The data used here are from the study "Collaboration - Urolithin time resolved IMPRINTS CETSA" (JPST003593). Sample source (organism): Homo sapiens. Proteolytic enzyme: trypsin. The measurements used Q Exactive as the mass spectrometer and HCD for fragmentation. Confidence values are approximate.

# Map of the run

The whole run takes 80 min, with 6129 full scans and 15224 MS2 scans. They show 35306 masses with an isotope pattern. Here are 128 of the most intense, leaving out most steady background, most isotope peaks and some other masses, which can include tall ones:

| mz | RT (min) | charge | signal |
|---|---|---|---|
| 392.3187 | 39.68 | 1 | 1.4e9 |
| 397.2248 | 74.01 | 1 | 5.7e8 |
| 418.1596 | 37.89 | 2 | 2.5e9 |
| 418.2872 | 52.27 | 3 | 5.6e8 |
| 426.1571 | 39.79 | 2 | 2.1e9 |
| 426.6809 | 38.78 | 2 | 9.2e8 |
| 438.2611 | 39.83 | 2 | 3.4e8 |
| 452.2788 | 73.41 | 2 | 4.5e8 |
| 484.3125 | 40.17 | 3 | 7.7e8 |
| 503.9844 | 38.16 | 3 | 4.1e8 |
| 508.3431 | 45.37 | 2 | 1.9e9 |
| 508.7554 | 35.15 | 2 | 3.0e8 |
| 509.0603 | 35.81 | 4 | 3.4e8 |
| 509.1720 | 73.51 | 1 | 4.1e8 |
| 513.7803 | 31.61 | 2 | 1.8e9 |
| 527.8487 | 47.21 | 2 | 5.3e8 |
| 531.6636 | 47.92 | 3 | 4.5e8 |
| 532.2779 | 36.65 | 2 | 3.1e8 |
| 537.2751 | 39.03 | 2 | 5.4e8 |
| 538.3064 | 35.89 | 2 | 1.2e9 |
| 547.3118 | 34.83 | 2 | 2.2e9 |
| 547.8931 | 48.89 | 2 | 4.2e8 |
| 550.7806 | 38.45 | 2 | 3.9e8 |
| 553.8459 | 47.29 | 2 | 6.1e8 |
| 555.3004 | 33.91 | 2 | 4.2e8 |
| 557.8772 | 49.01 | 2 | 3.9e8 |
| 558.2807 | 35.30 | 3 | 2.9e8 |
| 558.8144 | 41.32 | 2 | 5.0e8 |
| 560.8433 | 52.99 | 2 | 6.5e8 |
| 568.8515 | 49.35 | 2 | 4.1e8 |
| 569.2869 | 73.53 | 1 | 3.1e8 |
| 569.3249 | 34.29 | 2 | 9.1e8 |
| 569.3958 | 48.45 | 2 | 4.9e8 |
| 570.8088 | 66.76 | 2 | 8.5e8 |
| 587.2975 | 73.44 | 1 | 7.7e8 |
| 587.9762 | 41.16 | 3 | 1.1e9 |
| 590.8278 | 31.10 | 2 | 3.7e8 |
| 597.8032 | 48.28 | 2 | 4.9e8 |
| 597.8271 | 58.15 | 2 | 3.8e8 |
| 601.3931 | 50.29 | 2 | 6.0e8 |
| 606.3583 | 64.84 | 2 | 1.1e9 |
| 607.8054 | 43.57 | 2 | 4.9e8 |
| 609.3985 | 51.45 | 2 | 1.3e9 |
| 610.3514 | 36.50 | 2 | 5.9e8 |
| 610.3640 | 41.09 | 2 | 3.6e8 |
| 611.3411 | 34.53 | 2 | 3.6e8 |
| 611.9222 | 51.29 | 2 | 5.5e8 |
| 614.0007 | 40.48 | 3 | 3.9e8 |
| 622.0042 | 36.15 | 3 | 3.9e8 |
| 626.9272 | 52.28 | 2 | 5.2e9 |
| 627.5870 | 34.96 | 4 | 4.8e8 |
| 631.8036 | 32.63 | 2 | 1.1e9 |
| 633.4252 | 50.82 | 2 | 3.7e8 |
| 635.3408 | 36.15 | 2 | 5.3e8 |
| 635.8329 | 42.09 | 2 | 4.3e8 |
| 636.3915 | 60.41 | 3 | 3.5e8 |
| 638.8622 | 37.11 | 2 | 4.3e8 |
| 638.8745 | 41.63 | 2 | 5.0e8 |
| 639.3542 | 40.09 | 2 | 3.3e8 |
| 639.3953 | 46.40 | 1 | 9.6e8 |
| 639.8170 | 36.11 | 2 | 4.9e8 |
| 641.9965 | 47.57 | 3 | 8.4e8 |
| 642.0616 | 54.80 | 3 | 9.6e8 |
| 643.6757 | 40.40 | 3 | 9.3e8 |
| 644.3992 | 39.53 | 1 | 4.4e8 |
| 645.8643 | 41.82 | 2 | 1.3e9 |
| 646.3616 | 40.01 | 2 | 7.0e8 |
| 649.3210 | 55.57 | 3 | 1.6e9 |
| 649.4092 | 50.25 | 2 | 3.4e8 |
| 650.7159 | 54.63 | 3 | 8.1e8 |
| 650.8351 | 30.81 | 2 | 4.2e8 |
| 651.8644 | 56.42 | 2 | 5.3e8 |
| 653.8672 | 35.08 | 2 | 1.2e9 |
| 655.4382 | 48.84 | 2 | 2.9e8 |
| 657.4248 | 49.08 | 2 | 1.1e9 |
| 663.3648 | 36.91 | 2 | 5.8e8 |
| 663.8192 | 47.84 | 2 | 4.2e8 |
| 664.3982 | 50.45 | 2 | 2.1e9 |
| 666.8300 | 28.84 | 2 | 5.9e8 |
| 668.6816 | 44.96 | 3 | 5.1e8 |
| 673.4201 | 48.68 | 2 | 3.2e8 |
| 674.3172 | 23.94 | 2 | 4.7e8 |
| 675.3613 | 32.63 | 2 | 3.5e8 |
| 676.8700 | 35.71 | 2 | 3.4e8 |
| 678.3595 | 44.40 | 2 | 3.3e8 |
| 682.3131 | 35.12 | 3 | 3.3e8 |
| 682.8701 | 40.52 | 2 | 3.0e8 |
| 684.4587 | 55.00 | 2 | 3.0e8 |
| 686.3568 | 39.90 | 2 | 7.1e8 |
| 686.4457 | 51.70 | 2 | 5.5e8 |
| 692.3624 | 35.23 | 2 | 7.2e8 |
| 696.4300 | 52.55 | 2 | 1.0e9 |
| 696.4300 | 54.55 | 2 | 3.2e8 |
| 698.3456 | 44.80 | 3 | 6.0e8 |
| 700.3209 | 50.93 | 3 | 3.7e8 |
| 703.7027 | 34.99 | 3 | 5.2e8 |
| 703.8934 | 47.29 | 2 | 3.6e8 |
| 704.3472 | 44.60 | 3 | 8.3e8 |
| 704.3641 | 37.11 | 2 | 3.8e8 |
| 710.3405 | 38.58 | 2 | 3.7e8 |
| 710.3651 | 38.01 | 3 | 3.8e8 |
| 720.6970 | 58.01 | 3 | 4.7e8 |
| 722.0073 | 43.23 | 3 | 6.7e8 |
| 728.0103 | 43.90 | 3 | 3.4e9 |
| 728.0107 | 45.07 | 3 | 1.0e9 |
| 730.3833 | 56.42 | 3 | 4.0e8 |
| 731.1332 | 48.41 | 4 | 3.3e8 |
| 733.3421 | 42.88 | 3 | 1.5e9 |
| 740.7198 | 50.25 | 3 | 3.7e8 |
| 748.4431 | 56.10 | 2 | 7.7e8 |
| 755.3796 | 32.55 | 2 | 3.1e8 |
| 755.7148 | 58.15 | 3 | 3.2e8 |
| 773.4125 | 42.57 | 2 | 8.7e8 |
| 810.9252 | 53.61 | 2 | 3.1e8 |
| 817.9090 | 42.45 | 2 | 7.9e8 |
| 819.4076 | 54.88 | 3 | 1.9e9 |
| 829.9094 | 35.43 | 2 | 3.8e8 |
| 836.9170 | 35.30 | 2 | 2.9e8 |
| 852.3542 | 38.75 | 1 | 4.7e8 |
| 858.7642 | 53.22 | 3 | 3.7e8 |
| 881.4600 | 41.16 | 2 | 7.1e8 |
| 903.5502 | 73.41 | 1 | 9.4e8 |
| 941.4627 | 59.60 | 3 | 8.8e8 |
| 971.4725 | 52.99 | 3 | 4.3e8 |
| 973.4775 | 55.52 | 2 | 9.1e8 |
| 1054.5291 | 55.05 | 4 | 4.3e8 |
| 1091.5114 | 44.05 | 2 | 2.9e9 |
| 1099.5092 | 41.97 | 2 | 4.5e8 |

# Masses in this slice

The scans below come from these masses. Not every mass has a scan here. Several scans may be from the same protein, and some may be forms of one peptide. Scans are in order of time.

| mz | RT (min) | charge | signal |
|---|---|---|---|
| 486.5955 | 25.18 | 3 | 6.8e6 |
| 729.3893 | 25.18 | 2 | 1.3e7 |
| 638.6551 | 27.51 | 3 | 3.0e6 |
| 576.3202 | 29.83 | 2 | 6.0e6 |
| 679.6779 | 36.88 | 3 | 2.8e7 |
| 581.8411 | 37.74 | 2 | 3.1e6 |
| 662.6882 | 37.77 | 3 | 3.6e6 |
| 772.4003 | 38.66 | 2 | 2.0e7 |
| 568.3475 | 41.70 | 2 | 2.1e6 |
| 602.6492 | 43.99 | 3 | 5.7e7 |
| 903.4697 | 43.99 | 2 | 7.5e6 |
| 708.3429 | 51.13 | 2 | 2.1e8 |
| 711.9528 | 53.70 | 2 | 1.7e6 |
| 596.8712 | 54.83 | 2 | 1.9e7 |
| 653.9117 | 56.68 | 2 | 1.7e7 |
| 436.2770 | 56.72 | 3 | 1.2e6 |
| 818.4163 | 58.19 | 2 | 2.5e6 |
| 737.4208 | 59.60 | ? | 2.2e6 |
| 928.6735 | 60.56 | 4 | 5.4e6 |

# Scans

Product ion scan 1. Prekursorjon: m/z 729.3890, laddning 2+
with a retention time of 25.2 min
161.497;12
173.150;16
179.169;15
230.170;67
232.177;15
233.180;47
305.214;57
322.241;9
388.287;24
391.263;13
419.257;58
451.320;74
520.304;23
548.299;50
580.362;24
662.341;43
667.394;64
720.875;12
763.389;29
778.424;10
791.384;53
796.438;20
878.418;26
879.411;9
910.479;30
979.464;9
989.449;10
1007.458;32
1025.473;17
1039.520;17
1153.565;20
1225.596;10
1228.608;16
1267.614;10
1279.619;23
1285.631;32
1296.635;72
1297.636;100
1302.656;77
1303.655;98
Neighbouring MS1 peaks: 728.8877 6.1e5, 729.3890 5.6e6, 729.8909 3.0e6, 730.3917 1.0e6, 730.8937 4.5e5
What each peak is:
y1 +K(+304.21): 451.320
y2 +E: 580.362
y3 +S: 667.394
y4 +E: 796.438
y5 +N: 910.479
y6 +E: 1039.520
b1 +(+304.21)-N: 419.257
b2 +E: 548.299
b3 +N: 662.341
b4 +E: 791.384
b5 +S: 878.418
b6 +E: 1007.458
y4-18: 778.424
b6-18: 989.449
a1: 391.263
a2: 520.304
a4: 763.389
a6: 979.464
parent-17^2: 720.875
tag ion: 305.214
Top candidate: (+304.21)-NENESEK(+304.21) (0.99)

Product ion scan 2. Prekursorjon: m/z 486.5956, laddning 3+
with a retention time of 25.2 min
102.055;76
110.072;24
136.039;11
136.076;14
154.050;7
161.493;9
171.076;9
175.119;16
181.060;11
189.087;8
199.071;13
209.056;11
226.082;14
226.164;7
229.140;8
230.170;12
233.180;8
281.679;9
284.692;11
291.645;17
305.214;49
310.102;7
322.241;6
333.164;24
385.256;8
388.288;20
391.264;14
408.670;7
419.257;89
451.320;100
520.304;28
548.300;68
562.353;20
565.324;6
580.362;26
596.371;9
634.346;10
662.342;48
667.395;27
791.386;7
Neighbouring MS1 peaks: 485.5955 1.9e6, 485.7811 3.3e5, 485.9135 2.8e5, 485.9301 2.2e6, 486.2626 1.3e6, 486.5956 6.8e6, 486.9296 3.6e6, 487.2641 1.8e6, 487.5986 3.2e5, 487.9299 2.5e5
The same neutral mass as scan 1, in a different charge state and at about the same time. Recurring here: scan 1's b1, b2, b3, b4, y1, y2 and y3.
What each peak is:
y1 +K(+304.21): 451.320
y1^2: 226.164
y2 +E: 580.362
y3 +S: 667.395
b1 +(+304.21)-N: 419.257
b2 +E: 548.300
b3 +N: 662.342
b4 +E: 791.386
y2-18: 562.353
y2-18^2: 281.679
a1: 391.264
a2: 520.304
a3: 634.346
imm(E): 102.055
tag ion: 305.214
Top candidate: (+304.21)-NENESEK(+304.21) (0.98)

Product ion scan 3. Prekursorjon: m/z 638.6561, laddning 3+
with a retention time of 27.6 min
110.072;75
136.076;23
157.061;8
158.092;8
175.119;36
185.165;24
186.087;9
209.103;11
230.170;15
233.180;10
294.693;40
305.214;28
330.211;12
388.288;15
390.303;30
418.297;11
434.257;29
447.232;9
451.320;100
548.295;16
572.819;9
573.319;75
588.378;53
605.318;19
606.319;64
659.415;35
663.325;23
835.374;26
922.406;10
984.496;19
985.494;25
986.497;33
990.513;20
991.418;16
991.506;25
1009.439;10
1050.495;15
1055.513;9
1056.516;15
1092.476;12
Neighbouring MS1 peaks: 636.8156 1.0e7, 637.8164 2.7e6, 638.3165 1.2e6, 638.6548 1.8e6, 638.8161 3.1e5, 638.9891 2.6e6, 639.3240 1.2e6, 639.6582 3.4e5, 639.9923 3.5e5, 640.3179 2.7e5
What each peak is:
y1 +K(+304.21): 451.320
y2 +H: 588.378
y2^2: 294.693
y3 +A: 659.415
y3^2: 330.211
b1 +(+304.21)-E: 434.257
b2 +N: 548.295
b3 +N(+0.98): 663.325
b5 +GD: 835.374
b6 +S: 922.406
b7 +S: 1009.439
b8-64: 1092.476
int(AH): 209.103
imm(H): 110.072
tag ion: 305.214
Top candidate: (+304.21)-ENN(+0.98)GDSSM(+15.99)VAHK(+304.21) (0.98)

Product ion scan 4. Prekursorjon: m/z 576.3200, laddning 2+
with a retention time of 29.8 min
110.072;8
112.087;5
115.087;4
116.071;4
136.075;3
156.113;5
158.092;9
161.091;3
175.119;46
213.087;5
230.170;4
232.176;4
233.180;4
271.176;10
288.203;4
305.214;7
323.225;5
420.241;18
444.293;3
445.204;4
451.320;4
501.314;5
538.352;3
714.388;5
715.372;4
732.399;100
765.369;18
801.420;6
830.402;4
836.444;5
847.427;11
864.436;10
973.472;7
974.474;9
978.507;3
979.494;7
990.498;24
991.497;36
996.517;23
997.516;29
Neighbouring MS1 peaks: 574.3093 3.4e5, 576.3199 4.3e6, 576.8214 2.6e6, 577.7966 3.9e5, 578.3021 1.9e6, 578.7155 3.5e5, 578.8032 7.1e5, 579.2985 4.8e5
What each peak is:
y1 +R: 175.119
y2 +I: 288.203
y4 +GV: 444.293
y5 +G: 501.314
y8 +GSS: 732.399
b1 +(+304.21)-D: 420.241
b6: 765.369
b7 +V: 864.436
y1-17: 158.092
y2-17: 271.176
y8-18: 714.388
y8-17: 715.372
a7: 836.444
imm(R-17): 112.087
tag ion: 305.214
Top candidate: (+304.21)-DGSSGGVIR (0.99)

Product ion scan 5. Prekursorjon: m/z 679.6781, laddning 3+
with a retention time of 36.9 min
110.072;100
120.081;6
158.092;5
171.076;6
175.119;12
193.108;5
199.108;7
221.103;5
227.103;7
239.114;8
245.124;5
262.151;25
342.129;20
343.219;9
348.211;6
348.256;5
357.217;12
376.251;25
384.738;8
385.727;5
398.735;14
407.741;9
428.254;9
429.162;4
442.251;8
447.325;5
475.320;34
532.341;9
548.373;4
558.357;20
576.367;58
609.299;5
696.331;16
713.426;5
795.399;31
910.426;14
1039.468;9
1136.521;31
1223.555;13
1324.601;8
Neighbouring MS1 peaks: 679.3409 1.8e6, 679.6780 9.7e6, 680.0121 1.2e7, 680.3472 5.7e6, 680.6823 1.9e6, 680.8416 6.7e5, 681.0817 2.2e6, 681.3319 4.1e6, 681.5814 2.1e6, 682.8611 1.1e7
What each peak is:
y1 +R: 175.119
y2 +S: 262.151
y5 +FAE: 609.299
y6 +S: 696.331
y7 +V: 795.399
y8 +D: 910.426
y9 +E: 1039.468
y10 +P: 1136.521
y11 +S: 1223.555
y12 +T: 1324.601
b1 +(+304.21)-A: 376.251
b2 +V: 475.320
b3 +T: 576.367
b4 +H: 713.426
b4^2: 357.217
b5^2 +T: 407.741
y1-17: 158.092
y2-17: 245.124
b3-18: 558.357
b4-18^2: 348.211
b5-18^2: 398.735
b6-18^2: 442.251
a1: 348.256
a2: 447.325
a3: 548.373
int(PE-28): 199.108
int(TH-18): 221.103
int(PE): 227.103
int(TH): 239.114
int(PED): 342.129
int(SPED): 429.162
imm(H): 110.072
imm(F): 120.081
Top candidate: (+304.21)-AVTHTSPEDVSFAESR (0.99)

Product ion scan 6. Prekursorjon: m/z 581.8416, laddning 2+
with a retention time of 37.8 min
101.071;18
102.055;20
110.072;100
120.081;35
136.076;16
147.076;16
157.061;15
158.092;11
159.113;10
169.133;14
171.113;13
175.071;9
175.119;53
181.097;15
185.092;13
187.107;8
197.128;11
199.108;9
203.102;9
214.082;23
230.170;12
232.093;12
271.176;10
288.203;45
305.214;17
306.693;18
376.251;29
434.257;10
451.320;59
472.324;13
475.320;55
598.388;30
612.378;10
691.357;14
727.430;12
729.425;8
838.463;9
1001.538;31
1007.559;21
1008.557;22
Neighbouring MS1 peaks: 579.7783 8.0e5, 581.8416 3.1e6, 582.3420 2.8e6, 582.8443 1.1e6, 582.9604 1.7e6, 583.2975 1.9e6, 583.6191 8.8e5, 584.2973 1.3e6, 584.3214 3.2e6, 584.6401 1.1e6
What each peak is:
y1 +R: 175.119
y2 +L: 288.203
y4 +LA: 472.324
y6 +QE: 729.425
b1 +(+304.21)-E: 434.257
b3 +QE: 691.357
y1-17: 158.092
y2-17: 271.176
imm(Q): 101.071
imm(E): 102.055
tag ion: 305.214
Top candidate: (+304.21)-EQELALR (0.90); else (+304.21)-EQEIALR (0.05)

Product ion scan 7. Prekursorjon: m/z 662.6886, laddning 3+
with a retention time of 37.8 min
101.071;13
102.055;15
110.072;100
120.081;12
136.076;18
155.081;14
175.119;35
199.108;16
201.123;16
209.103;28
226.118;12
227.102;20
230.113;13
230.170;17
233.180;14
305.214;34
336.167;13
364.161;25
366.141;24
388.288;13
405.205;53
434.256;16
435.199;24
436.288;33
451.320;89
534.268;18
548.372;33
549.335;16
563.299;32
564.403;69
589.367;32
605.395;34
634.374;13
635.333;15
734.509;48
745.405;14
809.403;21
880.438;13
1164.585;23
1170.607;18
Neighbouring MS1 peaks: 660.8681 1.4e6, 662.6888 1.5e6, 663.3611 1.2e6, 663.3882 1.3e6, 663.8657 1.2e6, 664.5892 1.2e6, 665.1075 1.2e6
What each peak is:
y1 +K(+304.21): 451.320
y2 +P: 548.372
y3 +G: 605.395
b1 +(+304.21)-E: 434.256
b2 +E: 563.299
b4 +VM(+15.99): 809.403
b5 +A: 880.438
b4-64: 745.405
a3: 634.374
imm(Q): 101.071
imm(E): 102.055
tag ion: 305.214
Top candidate: (+304.21)-EEVM(+15.99)AATQAEGPK(+304.21) via the M+1 peak (0.99)

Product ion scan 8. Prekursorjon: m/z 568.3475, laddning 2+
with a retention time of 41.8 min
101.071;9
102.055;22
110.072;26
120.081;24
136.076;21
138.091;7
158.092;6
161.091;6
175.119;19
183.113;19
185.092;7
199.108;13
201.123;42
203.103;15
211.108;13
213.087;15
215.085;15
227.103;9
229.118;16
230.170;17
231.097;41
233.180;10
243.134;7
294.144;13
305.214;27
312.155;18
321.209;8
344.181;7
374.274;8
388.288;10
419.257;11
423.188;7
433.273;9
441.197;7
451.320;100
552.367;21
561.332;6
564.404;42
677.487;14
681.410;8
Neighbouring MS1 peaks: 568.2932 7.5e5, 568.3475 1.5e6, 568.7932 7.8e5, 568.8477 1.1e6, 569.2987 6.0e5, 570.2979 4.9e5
What each peak is:
y1 +K(+304.21): 451.320
y2 +I: 564.404
y3 +L: 677.487
b2 +EV: 229.118
b2-18: 211.108
b3-18: 312.155
b4-18: 441.197
a1: 102.055
a2: 201.123
int(TEL): 344.181
tag ion: 305.214
Top candidate: EVTELIK(+304.21) (0.95)

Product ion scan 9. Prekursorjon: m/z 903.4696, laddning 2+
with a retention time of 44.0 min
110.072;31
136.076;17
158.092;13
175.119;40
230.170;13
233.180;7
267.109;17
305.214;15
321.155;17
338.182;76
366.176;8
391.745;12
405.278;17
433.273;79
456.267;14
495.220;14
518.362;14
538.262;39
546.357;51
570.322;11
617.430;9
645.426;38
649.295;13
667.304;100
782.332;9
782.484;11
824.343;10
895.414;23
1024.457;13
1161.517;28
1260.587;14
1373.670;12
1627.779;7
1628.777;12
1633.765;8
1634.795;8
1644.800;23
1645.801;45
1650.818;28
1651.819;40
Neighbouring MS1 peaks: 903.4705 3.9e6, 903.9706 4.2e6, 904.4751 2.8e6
What each peak is:
y1 +R: 175.119
y2 +Y: 338.182
y4 +AE: 538.262
y5 +E: 667.304
y6 +D: 782.332
y7 +L: 895.414
y8 +E: 1024.457
y9 +H: 1161.517
y10 +V: 1260.587
y11 +L: 1373.670
b1 +(+304.21)-Q: 433.273
b2 +L: 546.357
b3 +V: 645.426
b4 +H: 782.484
b7^2 +ELD: 570.322
y1-17: 158.092
y2-17: 321.155
y5-18: 649.295
a1: 405.278
a2: 518.362
a3: 617.430
int(HE): 267.109
int(VHE): 366.176
int(HELD): 495.220
imm(H): 110.072
imm(Y): 136.076
tag ion: 305.214
Top candidate: (+304.21)-QLVHELDEAEYR (0.99)

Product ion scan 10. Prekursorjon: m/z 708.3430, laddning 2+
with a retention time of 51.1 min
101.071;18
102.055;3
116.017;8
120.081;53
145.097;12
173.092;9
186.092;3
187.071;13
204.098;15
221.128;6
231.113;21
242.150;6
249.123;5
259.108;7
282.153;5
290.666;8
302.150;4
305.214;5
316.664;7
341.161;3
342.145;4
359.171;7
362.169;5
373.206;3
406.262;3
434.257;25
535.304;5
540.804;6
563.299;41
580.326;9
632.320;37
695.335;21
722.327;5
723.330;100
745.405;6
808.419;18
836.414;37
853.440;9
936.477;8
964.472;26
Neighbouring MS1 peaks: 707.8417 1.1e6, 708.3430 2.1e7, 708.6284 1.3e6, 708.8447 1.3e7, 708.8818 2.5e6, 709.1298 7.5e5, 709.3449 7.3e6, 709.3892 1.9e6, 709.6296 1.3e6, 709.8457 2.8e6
What each peak is:
y2 +AN: 204.098
b1 +(+304.21)-E: 434.257
b2 +E: 563.299
b3 +C(+57.02): 723.330
b4 +L: 836.414
b5 +Q: 964.472
y2-17: 187.071
a1: 406.262
a2: 535.304
a3: 695.335
a4: 808.419
a5: 936.477
int(TA-28): 145.097
int(TA): 173.092
int(FT-28): 221.128
int(FT-18): 231.113
int(LQ): 242.150
int(FT): 249.123
imm(Q): 101.071
imm(E): 102.055
imm(F): 120.081
tag ion: 305.214
Top candidate: (+304.21)-EEC(+57.02)LQFTAN (0.99)

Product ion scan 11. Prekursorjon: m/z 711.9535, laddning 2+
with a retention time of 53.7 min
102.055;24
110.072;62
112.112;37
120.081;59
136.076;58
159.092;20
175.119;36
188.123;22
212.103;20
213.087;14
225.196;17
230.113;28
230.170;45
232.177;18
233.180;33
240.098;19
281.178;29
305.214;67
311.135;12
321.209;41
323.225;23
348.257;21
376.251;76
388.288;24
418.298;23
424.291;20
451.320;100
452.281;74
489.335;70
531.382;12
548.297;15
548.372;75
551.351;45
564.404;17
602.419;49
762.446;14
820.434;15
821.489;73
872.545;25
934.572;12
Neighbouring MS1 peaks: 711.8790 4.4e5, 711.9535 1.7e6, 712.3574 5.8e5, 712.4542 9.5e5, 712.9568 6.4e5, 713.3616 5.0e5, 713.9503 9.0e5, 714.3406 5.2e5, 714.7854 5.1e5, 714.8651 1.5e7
What each peak is:
y1 +K(+304.21): 451.320
y2 +I: 564.404
y4 +PC(+57.02): 821.489
y5 +L: 934.572
b1 +(+304.21)-A: 376.251
b2 +I: 489.335
b3 +L: 602.419
a1: 348.257
tag ion: 305.214
Top candidate: (+304.21)-AILPC(+57.02)IK(+304.21) (0.30); else (+304.21)-AIIPC(+57.02)IK(+304.21) (0.30)

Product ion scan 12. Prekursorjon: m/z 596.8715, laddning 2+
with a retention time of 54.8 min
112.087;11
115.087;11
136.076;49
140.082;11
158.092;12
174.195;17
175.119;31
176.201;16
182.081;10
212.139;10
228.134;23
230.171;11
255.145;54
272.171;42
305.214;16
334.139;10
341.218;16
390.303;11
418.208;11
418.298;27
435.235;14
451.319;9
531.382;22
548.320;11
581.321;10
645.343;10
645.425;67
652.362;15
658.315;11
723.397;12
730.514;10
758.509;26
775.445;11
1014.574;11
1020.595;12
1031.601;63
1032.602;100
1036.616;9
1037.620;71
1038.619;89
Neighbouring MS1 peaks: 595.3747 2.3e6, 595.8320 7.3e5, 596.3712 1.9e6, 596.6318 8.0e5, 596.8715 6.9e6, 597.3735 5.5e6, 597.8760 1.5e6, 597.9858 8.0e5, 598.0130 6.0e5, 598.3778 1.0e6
What each peak is:
y1 +R: 175.119
y2 +P: 272.171
y3 +Y: 435.235
y4 +L: 548.320
y6 +LN: 775.445
b1 +(+304.21)-L: 418.298
b2 +L: 531.382
b3 +N: 645.425
b4 +L: 758.509
y1-17: 158.092
y2-17: 255.145
y3-17: 418.208
a1: 390.303
a4: 730.514
int(LN): 228.134
int(LNL): 341.218
imm(R-17): 112.087
imm(Y): 136.076
tag ion: 305.214
Top candidate: (+304.21)-LLNLYPR (0.99)

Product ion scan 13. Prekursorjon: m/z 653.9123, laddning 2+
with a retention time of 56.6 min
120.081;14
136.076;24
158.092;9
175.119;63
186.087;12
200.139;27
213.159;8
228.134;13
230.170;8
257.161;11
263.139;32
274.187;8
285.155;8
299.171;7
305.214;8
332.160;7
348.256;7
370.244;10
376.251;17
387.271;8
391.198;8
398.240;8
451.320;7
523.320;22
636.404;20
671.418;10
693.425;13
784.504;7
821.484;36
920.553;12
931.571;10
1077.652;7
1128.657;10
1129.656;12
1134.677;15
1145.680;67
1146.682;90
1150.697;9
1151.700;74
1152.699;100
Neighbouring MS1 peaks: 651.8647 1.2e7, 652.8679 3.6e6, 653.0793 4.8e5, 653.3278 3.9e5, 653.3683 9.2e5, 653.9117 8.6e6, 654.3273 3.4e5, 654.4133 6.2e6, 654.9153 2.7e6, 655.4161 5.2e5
What each peak is:
y1 +R: 175.119
y2 +V: 274.187
y3 +L: 387.271
y6 +GQV: 671.418
y7 +L: 784.504
y8 +F: 931.571
b1 +(+304.21)-A: 376.251
b2 +F: 523.320
b3 +L: 636.404
b4 +G: 693.425
b5 +Q: 821.484
b6 +V: 920.553
y1-17: 158.092
y2-17: 257.161
y3-17: 370.244
a1: 348.256
int(GQV): 285.155
int(LGQ): 299.171
int(LGQV): 398.240
imm(F): 120.081
tag ion: 305.214
Top candidate: (+304.21)-AFLGQVLVR (0.99)

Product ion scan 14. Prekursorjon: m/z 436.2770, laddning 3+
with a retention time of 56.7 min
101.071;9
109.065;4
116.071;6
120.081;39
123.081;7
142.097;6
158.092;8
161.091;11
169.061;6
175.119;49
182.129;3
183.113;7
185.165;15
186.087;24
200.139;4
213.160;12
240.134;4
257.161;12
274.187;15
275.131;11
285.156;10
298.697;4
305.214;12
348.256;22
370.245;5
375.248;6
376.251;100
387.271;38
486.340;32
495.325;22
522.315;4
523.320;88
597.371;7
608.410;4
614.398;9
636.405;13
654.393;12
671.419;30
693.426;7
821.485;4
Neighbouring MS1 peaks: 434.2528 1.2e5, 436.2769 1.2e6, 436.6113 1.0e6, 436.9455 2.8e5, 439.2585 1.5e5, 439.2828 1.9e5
Same neutral mass as scan 13, in a different charge state and at about the same time. Recurring here: that scan's b2, b3, b4, b5, y1, y2, y3 and y6.
What each peak is:
y1 +R: 175.119
y2 +V: 274.187
y3 +L: 387.271
y4 +V: 486.340
y5 +Q: 614.398
y6 +G: 671.419
b1 +(+304.21)-A: 376.251
b2 +F: 523.320
b3 +L: 636.405
b4 +G: 693.426
b5 +Q: 821.485
y1-17: 158.092
y2-17: 257.161
y3-17: 370.245
y5-17: 597.371
y6-17: 654.393
a1: 348.256
a2: 495.325
a3: 608.410
int(VL-28): 185.165
int(GQ): 186.087
int(VL): 213.160
int(GQV): 285.156
imm(Q): 101.071
imm(F): 120.081
tag ion: 305.214
Top candidate: (+304.21)-AFLGQVLVR (0.99)

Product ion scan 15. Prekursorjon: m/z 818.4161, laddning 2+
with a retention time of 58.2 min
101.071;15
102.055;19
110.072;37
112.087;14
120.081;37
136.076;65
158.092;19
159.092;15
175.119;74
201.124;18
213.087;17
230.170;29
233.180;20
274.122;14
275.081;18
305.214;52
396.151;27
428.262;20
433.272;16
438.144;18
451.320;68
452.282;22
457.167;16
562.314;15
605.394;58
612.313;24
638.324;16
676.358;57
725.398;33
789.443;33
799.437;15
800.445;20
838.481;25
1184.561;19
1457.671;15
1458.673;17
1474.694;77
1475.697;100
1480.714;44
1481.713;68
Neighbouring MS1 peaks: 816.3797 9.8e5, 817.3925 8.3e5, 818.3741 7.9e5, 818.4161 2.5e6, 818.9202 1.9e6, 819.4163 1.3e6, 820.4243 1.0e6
What each peak is:
y1 +R: 175.119
y5: 638.324
y9: 1184.561
b1 +(+304.21)-F: 452.282
b2 +C(+57.02): 612.313
b3 +L: 725.398
b4 +I: 838.481
y1-17: 158.092
int(C(+57.02)NY): 438.144
imm(R-17): 112.087
imm(F): 120.081
imm(Y): 136.076
tag ion: 305.214
Top candidate: (+304.21)-FC(+57.02)LIC(+57.02)NYVSR (0.99)

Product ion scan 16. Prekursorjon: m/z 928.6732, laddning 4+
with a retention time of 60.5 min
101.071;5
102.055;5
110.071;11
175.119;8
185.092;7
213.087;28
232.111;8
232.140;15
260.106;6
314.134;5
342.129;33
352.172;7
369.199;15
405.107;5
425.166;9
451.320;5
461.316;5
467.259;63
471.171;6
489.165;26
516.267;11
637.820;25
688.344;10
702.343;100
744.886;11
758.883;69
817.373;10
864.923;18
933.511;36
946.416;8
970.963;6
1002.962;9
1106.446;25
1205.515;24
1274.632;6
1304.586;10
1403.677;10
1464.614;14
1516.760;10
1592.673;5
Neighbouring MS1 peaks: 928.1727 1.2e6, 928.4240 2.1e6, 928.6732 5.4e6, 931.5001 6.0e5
What each peak is:
y1 +R: 175.119
y2 +G: 232.140
y3 +H: 369.199
y4 +F: 516.267
y5 +W: 702.343
y6 +D: 817.373
y7 +E: 946.416
y8 +C(+57.02): 1106.446
y9 +V: 1205.515
y10 +V: 1304.586
y11 +C(+57.02): 1464.614
y12 +Q: 1592.673
b1 +(+304.21)-R: 461.316
b5: 933.511
b5^2: 467.259
b8 +PED: 1274.632
b8^2: 637.820
b9 +E: 1403.677
b10 +I: 1516.760
b10^2: 758.883
b12^2 +PD: 864.923
b14^2 +EM(+15.99): 1002.962
y3-17: 352.172
int(PD-28): 185.092
int(PD): 213.087
int(C(+57.02)V-28): 232.111
int(C(+57.02)V): 260.106
int(DPE): 342.129
int(C(+57.02)ED): 405.107
int(PEDE): 471.171
int(PDEM(+15.99)): 489.165
imm(Q): 101.071
imm(E): 102.055
imm(H): 110.071
Top candidate: (+304.21)-RPYPDPEDEIPDEM(+15.99)IQC(+57.02)VVC(+57.02)EDWFHGR via the M+2 peak (0.99)

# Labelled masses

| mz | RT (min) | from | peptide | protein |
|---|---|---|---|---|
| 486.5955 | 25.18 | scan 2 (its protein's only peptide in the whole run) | (+304.21)-NENESEK(+304.21) | EIF1AY (or a close relative) (rests on one peptide) |
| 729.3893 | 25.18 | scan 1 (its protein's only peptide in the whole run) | (+304.21)-NENESEK(+304.21) | EIF1AY (or a close relative) (rests on one peptide) |
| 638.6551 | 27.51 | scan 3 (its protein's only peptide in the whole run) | (+304.21)-ENN(+0.98)GDSSM(+15.99)VAHK(+304.21) | PPM1E (rests on one peptide) |
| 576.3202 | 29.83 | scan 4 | (+304.21)-DGSSGGVIR | PSMB6 |
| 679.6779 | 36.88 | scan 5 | (+304.21)-AVTHTSPEDVSFAESR | TBCD |
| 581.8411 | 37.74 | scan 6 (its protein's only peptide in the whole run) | (+304.21)-EQELALR | MDN1 (or a close relative) (rests on one peptide) |
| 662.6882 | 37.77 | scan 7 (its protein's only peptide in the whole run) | (+304.21)-EEVM(+15.99)AATQAEGPK(+304.21) via the M+1 peak | PPWD1 (rests on one peptide) |
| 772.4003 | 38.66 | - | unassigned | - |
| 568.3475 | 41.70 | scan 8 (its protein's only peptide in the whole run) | EVTELIK(+304.21) | GTF2A2 (rests on one peptide) |
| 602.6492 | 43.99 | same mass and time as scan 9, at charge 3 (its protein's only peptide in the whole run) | (+304.21)-QLVHELDEAEYR | PSME1 (rests on one peptide) |
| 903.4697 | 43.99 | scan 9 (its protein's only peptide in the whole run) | (+304.21)-QLVHELDEAEYR | PSME1 (rests on one peptide) |
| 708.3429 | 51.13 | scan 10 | (+304.21)-EEC(+57.02)LQFTAN | PSMB6 |
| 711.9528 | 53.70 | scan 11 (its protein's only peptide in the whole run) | (+304.21)-AILPC(+57.02)IK(+304.21) (only a guess) | EIF4A1 (or a close relative), if the peptide is right (rests on one peptide) |
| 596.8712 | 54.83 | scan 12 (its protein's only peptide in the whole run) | (+304.21)-LLNLYPR | DPYSL5 (rests on one peptide) |
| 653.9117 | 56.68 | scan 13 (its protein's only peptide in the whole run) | (+304.21)-AFLGQVLVR | MPG (rests on one peptide) |
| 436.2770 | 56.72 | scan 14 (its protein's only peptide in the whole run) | (+304.21)-AFLGQVLVR | MPG (rests on one peptide) |
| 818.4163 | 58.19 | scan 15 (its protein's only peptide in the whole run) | (+304.21)-FC(+57.02)LIC(+57.02)NYVSR | RFC4 (rests on one peptide) |
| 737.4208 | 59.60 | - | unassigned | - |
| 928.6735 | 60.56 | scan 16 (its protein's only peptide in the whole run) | (+304.21)-RPYPDPEDEIPDEM(+15.99)IQC(+57.02)VVC(+57.02)EDWFHGR via the M+2 peak | UBR7 (rests on one peptide) |

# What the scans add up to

- Scans 4 and 10: 2 peptides of Proteasome subunit beta type-6 (PSMB6, P28072). These scans cover residues 184-192 and 201-209 of its 239 residues.